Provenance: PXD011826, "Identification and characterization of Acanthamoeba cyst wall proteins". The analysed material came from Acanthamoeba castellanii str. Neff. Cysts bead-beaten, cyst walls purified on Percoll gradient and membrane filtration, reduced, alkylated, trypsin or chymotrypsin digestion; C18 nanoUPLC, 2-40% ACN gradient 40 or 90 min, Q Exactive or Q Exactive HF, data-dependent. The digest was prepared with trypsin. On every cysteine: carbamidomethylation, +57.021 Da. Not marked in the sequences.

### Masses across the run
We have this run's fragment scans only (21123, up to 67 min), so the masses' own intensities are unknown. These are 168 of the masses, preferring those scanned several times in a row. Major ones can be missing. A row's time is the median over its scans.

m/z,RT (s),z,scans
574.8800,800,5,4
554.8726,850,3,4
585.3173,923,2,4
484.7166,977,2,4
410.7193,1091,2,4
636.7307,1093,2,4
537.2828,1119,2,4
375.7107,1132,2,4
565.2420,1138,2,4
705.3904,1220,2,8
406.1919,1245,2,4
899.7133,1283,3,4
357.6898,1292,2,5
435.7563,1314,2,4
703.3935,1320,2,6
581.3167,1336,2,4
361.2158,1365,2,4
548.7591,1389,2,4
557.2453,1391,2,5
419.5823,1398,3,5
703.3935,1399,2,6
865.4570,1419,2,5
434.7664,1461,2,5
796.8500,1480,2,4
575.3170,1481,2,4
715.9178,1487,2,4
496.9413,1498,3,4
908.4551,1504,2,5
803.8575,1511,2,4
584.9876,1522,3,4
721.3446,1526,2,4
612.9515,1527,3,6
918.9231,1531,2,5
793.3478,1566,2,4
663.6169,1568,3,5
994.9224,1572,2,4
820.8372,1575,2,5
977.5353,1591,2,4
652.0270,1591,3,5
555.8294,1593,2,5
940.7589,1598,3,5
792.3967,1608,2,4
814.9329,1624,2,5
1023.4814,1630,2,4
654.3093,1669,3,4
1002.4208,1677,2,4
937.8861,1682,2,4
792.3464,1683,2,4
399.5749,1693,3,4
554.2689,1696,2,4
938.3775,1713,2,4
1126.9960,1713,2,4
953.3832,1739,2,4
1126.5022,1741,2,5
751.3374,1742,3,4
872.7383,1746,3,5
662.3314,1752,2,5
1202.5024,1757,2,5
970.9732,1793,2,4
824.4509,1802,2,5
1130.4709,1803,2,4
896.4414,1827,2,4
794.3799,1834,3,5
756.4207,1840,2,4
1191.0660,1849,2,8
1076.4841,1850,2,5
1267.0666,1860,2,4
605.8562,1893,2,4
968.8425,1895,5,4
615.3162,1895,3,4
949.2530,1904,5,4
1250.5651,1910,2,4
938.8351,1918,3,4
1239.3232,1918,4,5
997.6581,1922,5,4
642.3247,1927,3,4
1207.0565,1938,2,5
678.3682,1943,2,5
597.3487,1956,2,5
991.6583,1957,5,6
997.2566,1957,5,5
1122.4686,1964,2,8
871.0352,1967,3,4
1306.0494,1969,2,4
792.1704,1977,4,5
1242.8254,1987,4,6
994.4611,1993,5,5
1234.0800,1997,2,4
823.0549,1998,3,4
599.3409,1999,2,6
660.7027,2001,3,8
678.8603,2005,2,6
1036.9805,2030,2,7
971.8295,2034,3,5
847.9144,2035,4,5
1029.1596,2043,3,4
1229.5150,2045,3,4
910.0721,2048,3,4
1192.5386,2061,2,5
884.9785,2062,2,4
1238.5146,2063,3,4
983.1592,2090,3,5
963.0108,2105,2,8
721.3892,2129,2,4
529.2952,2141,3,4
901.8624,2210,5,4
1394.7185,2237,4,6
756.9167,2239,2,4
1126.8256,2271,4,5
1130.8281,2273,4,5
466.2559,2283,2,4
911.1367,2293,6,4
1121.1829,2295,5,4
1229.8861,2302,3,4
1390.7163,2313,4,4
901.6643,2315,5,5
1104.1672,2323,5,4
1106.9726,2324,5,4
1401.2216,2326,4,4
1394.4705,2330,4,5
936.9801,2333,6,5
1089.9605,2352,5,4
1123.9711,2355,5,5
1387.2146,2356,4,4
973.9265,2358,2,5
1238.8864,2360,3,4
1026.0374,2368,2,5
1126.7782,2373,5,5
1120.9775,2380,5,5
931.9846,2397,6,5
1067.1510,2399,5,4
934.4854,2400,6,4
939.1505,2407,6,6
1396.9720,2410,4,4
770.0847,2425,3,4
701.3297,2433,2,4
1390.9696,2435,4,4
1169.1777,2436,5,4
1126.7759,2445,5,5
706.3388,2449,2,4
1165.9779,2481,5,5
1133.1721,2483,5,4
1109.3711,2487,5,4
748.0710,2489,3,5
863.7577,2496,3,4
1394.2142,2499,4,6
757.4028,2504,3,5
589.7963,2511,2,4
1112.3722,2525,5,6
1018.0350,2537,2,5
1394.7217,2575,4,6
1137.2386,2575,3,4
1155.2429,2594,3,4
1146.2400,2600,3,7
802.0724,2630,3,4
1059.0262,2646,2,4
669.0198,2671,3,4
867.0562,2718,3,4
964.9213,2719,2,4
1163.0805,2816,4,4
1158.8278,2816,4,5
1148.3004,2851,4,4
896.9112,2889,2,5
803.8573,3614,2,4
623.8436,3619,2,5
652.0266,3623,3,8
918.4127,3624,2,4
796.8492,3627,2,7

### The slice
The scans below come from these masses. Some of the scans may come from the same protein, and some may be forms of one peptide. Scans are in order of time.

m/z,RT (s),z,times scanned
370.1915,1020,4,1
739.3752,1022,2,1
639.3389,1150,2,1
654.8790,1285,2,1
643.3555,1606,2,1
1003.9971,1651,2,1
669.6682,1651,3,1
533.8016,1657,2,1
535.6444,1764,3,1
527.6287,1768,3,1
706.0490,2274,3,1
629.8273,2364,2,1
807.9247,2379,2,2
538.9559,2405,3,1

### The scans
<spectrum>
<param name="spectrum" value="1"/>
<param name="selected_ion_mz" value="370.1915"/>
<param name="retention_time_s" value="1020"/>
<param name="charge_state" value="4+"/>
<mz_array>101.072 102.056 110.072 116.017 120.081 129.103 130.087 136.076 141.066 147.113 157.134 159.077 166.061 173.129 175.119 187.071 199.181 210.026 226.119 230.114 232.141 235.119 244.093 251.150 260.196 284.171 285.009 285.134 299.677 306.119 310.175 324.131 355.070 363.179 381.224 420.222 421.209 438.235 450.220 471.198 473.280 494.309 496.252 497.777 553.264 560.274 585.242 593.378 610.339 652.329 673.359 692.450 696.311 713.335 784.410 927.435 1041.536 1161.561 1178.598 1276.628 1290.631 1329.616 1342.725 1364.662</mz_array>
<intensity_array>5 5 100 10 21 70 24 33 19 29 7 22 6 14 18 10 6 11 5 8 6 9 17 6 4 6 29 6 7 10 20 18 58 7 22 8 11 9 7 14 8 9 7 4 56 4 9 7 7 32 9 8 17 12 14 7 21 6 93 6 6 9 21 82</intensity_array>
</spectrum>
Ion assignments: y1 147.113, y2 310.175, y3 438.235, y4 553.264, y5 652.329, y8 1041.536, y9 1178.598, y11 1364.662, y1-18 129.103, y1-17 130.087, y3-18 420.222, y3-17 421.209, y9-17 1161.561, internal GE-28 159.077, internal GE 187.071, internal DQ 244.093, internal HF 285.134, internal GEH-18 306.119, internal GEH 324.131, internal GEHF 471.198, immonium Q 101.072, immonium E 102.056, immonium H 110.072, immonium F 120.081, immonium Y 136.076
Possible peptides:
* LGEHFNKVDQYK (secure)

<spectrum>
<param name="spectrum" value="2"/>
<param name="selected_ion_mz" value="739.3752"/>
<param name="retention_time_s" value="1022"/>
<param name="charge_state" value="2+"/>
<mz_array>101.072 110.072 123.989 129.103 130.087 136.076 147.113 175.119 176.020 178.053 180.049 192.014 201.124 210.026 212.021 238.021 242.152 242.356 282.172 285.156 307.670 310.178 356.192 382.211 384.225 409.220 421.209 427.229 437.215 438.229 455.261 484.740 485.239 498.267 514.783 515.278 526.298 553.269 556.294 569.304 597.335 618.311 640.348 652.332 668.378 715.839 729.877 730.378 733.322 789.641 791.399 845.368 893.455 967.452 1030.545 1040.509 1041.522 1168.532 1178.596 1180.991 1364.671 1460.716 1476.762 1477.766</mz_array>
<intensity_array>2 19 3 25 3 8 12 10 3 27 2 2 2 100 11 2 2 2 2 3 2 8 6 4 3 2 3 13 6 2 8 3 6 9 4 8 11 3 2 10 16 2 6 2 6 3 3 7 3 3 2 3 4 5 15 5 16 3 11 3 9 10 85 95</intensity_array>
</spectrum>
The same neutral mass as scan 1, at another charge and at about the same time. Shared peaks include scan 1's y1, y2, y3, y4, y5, y8, y9 and y11.
Ion assignments: y1 147.113, y2 310.178, y3 438.229, y4 553.269, y5 652.332, y8 1041.522, y9 1178.596, y11 1364.671, b4 437.215, b9 1040.509, y1-18 129.103, y1-17 130.087, y3-17 421.209, a4 409.220, parent-18^2 730.378, immonium Q 101.072, immonium H 110.072, immonium Y 136.076
Possible peptides:
* LGEHFNKVDQYK (secure)

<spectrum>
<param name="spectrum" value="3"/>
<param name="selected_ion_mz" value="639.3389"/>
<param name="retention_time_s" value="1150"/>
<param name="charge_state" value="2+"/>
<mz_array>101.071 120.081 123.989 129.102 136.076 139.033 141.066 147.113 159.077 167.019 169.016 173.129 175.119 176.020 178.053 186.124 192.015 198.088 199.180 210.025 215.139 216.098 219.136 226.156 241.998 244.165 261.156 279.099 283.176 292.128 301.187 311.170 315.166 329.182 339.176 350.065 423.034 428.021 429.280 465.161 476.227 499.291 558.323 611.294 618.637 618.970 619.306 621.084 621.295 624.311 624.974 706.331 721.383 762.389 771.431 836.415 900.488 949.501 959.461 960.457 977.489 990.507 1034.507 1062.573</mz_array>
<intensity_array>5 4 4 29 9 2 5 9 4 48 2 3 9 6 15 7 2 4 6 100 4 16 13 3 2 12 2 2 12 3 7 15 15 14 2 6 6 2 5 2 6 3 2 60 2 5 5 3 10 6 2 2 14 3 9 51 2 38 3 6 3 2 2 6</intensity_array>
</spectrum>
Ion assignments: y1 147.113, y2 244.165, y4 429.280, y5 558.323, y6 721.383, y7 836.415, y8 949.501, y9 1062.573, b3 216.098, b4 329.182, b10 1034.507, y1-18 129.102, y2-18 226.156, b3-18 198.088, b4-18 311.170, a4 301.187, internal GKP 283.176, internal EGK 315.166, internal DYEG 465.161, immonium Y 136.076
Possible peptides:
* GGTLIDYEGKPK (probable)
* GGTLIDYEKGPK (outside chance)
The order of two neighbouring residues is in doubt.

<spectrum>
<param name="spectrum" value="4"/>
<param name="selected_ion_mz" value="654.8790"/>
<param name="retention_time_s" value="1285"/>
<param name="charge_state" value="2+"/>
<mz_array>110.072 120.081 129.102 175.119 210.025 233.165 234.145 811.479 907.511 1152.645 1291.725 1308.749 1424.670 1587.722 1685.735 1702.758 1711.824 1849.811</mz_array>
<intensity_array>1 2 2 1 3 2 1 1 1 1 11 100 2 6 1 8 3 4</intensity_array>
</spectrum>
Ion assignments: y1 175.119, y8 811.479, y11 1152.645, b8 907.511, parent 1308.749
Possible peptides:
* RLNNPQAILGGR (uncertain)

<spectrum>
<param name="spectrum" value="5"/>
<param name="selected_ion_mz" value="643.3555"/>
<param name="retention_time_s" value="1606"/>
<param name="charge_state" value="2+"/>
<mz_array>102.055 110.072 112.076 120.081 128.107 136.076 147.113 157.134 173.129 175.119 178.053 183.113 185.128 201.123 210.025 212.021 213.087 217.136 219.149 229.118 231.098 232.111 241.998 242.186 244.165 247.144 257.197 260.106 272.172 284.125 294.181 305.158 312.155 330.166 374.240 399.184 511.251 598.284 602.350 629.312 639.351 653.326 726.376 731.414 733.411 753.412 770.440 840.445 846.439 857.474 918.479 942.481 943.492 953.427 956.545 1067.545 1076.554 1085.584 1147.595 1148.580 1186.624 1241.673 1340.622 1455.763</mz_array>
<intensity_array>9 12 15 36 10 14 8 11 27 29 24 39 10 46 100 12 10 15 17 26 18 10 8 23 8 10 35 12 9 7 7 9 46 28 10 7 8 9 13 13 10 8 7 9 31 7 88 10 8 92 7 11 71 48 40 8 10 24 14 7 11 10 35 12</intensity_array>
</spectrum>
Ion assignments: none
Possible peptides: unidentified

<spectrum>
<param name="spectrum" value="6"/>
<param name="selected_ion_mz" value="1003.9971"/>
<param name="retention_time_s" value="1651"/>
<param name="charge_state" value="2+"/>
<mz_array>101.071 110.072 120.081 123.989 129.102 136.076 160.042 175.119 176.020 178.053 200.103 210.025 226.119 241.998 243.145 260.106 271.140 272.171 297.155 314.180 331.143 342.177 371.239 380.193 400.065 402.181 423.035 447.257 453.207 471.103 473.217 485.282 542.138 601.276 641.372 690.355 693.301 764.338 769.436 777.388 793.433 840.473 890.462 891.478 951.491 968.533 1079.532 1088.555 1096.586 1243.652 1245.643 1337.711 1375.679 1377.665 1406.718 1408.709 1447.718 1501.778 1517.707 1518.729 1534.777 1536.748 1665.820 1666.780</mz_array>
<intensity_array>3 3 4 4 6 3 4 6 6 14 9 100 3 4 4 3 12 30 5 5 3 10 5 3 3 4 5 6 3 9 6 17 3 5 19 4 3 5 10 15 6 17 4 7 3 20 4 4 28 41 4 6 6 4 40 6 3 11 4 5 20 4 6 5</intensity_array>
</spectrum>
Ion assignments: y1 175.119, y2 272.171, y3 371.239, y4 485.282, y6 641.372, y7 769.436, y8 840.473, y9 968.533, y10 1096.586, y11 1243.652, y12 1406.718, y13 1534.777, y14 1665.820, b3 200.103, b4 271.140, b5 342.177, b6 473.217, b7 601.276, b8 764.338, y9-17 951.491, a4 243.145, a5 314.180, internal MQ 260.106, internal AMQ 331.143, internal AAMQ 402.181, immonium Q 101.071, immonium F 120.081, immonium Y 136.076
Possible peptides:
* AAGAAMQYFQQAQGVNVPR (secure)

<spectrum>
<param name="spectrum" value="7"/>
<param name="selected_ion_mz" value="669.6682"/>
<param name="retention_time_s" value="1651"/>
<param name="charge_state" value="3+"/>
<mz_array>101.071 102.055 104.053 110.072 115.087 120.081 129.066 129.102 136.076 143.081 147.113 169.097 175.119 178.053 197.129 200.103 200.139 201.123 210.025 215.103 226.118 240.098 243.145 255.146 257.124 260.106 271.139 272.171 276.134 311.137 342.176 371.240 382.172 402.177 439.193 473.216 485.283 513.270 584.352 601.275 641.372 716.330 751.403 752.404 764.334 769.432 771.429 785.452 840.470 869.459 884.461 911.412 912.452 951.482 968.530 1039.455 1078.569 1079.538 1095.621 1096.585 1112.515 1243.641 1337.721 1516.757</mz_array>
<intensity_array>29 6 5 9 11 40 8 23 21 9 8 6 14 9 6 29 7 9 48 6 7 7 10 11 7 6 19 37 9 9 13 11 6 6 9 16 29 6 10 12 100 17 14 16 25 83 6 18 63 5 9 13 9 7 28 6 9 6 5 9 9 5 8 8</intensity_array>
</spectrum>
Same neutral mass as scan 6, in a different charge state and at about the same time. The peaks in common include that scan's y3, y4, y6, y7, y8, y9, y10 and y11.
Ion assignments: y1 175.119, y2 272.171, y3 371.240, y4 485.283, y4^2 243.145, y5 584.352, y6 641.372, y7 769.432, y8 840.470, y9 968.530, y10 1096.585, y11 1243.641, b2 143.081, b3 200.103, b4 271.139, b5 342.176, b6 473.216, b7 601.275, b8 764.334, b9 911.412, b10 1039.455, y2-17 255.146, y7-17 752.404, a2 115.087, internal AG 129.066, internal VP 197.129, internal QQ 257.124, internal MQ 260.106, internal FQ 276.134, internal YF 311.137, internal AAMQ 402.177, immonium Q 101.071, immonium M 104.053, immonium F 120.081, immonium Y 136.076
Possible peptides:
* AAGAAMQYFQQAQGVNVPR (secure)

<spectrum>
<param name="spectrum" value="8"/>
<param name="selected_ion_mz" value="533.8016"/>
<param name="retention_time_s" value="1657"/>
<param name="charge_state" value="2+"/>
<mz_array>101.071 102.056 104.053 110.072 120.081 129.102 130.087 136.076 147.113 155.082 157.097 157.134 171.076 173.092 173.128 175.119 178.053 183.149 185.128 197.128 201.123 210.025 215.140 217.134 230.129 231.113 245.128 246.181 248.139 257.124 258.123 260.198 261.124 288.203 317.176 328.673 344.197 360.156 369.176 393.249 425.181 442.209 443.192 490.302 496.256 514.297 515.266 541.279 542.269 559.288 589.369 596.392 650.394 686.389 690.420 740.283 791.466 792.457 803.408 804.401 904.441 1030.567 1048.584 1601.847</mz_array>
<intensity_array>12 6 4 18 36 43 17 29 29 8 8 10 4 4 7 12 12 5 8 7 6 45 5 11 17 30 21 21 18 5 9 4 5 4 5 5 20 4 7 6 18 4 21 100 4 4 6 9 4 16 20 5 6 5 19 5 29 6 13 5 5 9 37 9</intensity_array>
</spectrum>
Ion assignments: y1 147.113, y2 246.181, y3 393.249, y4 490.302, y5 589.369, y6 690.420, y7 791.466, y1-18 129.102, y1-17 130.087, b2-18 258.123, b3-17 360.156, b5-18 559.288, b7-18 803.408, a1 101.071, a2 248.139, internal VPF 344.197, immonium F 120.081
Possible peptides:
* QFTTVPFVK (secure)

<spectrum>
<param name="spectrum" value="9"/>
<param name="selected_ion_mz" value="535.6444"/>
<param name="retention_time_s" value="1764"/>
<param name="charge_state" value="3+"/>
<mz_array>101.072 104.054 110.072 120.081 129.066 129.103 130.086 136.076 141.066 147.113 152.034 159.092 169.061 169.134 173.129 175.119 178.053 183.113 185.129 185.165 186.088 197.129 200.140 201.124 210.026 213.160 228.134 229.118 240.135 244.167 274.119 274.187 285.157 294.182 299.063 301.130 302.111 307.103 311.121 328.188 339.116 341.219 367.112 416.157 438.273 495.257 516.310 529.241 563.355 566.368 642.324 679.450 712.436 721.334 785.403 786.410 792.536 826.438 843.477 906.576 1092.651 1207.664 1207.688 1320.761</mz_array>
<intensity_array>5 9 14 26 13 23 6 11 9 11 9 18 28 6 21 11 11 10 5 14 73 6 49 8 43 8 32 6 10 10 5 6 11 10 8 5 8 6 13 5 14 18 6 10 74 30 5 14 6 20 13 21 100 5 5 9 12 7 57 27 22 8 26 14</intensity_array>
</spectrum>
Ion assignments: y1 147.113, y2 244.167, y3 341.219, y4 438.273, y5 566.368, y6 679.450, y7 792.536, y8 906.576, y9 1092.651, y10 1207.688, y11 1320.761, b2 186.088, b3 285.157, y1-18 129.103, y1-17 130.086, b2-17 169.061, b5-18 495.257, internal VID 328.188, internal DWN 416.157, internal IDWN 529.241, immonium Q 101.072, immonium W 159.092
Possible peptides:
* GQVIDWNLIKPPPK (secure)

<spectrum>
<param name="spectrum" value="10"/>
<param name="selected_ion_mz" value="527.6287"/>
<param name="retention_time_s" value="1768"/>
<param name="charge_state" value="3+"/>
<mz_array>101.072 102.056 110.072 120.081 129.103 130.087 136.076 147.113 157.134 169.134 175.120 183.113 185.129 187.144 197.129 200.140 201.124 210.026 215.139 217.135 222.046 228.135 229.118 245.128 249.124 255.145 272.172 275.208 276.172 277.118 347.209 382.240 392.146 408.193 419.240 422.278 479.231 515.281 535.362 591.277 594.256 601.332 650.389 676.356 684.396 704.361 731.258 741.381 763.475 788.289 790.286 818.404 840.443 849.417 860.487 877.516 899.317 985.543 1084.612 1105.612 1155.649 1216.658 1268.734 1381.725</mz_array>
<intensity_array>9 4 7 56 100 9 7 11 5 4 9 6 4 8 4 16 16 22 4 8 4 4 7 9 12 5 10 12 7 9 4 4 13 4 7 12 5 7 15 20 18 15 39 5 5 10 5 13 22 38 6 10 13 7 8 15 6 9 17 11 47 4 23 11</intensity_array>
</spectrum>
Ion assignments: y1 147.113, y2 275.208, y3 422.278, y4 535.362, y5 650.389, y6 763.475, y6^2 382.240, y7 877.516, y11 1381.725, b2 200.140, b3 347.209, b5 591.277, b6 704.361, b7 818.404, y1-18 129.103, y1-17 130.087, y7-17 860.487, y10-18 1216.658, b2-17 183.113, internal FED 392.146, immonium E 102.056, immonium F 120.081
Possible peptides:
* AKFEDLNLDLFKK (secure)

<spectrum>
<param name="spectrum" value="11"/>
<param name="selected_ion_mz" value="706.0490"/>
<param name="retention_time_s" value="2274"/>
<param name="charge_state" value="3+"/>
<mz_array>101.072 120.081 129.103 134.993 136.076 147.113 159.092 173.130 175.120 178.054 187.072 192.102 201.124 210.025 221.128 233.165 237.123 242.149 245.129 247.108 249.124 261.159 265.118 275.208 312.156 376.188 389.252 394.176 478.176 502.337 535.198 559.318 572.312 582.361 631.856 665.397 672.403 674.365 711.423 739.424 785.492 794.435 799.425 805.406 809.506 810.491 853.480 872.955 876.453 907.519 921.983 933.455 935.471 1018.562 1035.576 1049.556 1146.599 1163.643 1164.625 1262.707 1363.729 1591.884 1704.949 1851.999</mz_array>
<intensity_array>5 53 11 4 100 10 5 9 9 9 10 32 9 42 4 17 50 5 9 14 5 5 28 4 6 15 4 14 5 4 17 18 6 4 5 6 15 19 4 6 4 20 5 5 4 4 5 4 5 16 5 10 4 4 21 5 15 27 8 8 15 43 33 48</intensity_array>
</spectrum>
Ion assignments: y1 147.113, y2 275.208, y3 389.252, y4 502.337, y5 665.397, y6 794.435, y7 907.519, y8 1035.576, y9 1163.643, y10 1262.707, y10^2 631.856, y13 1591.884, y14 1704.949, y15 1851.999, b2 265.118, y1-18 129.103, y8-17 1018.562, y9-17 1146.599, b2-18 247.108, b3-18 394.176, b8-18 935.471, a2 237.123, internal TV-28 173.130, internal TV 201.124, internal TF-28 221.128, internal FL-28 233.165, internal QI 242.149, internal TF 249.124, internal FL 261.159, internal FLD 376.188, immonium Q 101.072, immonium F 120.081, immonium Y 136.076
Possible peptides:
* YTFLDLTVQQIEYLNKK (secure)

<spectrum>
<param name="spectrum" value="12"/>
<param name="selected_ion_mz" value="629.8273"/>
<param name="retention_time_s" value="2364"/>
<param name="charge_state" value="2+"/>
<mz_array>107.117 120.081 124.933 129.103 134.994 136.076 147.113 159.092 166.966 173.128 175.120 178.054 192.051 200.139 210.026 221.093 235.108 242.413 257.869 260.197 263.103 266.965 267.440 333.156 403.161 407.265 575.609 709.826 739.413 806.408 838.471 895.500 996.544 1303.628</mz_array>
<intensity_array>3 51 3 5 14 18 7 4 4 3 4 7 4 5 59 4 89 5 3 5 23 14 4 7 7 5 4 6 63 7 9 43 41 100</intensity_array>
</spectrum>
Ion assignments: y1 147.113, y2 260.197, y3 407.265, y6 739.413, y7 838.471, y8 895.500, y9 996.544, b2 263.103, y1-18 129.103, b4-18 403.161, a2 235.108, internal FNA 333.156, immonium F 120.081
Possible peptides:
* DFTGVFNAFLK (secure)

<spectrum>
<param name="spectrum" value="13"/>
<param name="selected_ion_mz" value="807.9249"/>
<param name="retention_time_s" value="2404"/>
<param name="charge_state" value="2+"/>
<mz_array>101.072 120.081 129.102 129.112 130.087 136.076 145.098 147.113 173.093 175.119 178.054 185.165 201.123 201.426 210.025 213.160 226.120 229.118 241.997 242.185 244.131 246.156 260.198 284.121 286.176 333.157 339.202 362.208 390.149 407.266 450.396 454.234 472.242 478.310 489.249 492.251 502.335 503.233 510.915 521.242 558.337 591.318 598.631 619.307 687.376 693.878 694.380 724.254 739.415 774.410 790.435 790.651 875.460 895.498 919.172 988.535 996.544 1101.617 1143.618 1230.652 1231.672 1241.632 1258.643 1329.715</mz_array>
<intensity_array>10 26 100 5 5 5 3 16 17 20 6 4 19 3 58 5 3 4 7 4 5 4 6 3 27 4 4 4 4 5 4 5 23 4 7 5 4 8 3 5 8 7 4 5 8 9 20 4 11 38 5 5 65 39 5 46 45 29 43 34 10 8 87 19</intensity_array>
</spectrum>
Against scan 12, the neutral mass is about 356.20 Da heavier. Shared peaks include scan 12's y1, y2, y3, y6, y8 and y9. Moved by the same mass: scan 12's b2 to 619.307 (b5 here).
Ion assignments: y1 147.113, y2 260.198, y3 407.266, y4 478.310, y6 739.415, y8 895.498, y9 996.544, y10 1143.618, y11 1258.643, y12^2 693.878, b2 229.118, b4 472.242, b5 619.307, y1-18 129.102, y1-17 130.087, y2-18 242.185, y11-17 1241.632, b3-18 339.202, b4-18 454.234, a2 201.123, a5 591.318, internal FNA 333.157, immonium F 120.081
Possible peptides:
* DLKDFTGVFNAFLK (probable)

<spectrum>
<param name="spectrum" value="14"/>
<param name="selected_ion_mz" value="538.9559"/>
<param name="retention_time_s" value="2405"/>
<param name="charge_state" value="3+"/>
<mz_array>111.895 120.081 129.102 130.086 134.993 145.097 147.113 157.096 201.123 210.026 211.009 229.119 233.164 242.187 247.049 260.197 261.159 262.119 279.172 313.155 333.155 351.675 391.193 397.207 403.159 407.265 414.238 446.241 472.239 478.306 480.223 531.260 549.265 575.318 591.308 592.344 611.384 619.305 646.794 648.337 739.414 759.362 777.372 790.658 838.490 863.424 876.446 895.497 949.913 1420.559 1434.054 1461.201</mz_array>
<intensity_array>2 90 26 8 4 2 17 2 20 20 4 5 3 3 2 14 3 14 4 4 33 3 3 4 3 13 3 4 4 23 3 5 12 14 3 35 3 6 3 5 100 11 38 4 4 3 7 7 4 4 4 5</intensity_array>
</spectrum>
The same neutral mass as scan 13, at another charge and at about the same time. Shared peaks include that scan's b4, b5, y1, y2, y3, y4, y6 and y8.
Ion assignments: y1 147.113, y2 260.197, y3 407.265, y4 478.306, y5 592.344, y6 739.414, y7 838.490, y8 895.497, b2 229.119, b4 472.239, b5 619.305, b7 777.372, b8 876.446, y1-18 129.102, y1-17 130.086, y2-18 242.187, y5-17 575.318, b6-18^2 351.675, b7-18 759.362, a2 201.123, internal GV 157.096, internal FL-28 233.164, internal FL 261.159, internal FN 262.119, internal FNA 333.155, internal NAFL 446.241, internal FNAF 480.223, immonium F 120.081
Possible peptides:
* DLKDFTGVFNAFLK (secure)

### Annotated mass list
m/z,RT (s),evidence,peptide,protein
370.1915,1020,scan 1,LGEHFNKVDQYK,UTP--glucose-1-phosphate uridylyltransferase (L8H358)
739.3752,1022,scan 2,LGEHFNKVDQYK,UTP--glucose-1-phosphate uridylyltransferase (L8H358)
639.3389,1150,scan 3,GGTLIDYEGKPK,UTP--glucose-1-phosphate uridylyltransferase (L8H358)
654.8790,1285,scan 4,RLNNPQAILGGR (only a guess),-
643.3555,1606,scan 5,unknown,-
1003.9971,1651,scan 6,AAGAAMQYFQQAQGVNVPR,UTP--glucose-1-phosphate uridylyltransferase (L8H358)
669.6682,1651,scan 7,AAGAAMQYFQQAQGVNVPR,UTP--glucose-1-phosphate uridylyltransferase (L8H358)
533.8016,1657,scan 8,QFTTVPFVK,UTP--glucose-1-phosphate uridylyltransferase (L8H358)
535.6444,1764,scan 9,GQVIDWNLIKPPPK,UTP--glucose-1-phosphate uridylyltransferase (L8H358)
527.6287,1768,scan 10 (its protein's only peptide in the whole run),AKFEDLNLDLFKK,DnaK family protein (L8GIQ0) (rests on one peptide)
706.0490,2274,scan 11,YTFLDLTVQQIEYLNKK,UTP--glucose-1-phosphate uridylyltransferase (L8H358)
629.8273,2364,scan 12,DFTGVFNAFLK,UTP--glucose-1-phosphate uridylyltransferase (L8H358)
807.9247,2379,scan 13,DLKDFTGVFNAFLK,UTP--glucose-1-phosphate uridylyltransferase (L8H358)
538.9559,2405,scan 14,DLKDFTGVFNAFLK,UTP--glucose-1-phosphate uridylyltransferase (L8H358)

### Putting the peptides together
- Scans 1, 2, 3, 6, 7, 8, 9, 11, 12, 13 and 14: 8 peptides of UTP--glucose-1-phosphate uridylyltransferase (ACA1_036900, L8H358). These scans cover residues 67-80, 83-96, 148-164, 297-308, 376-394 and 428-448 of its 513 residues.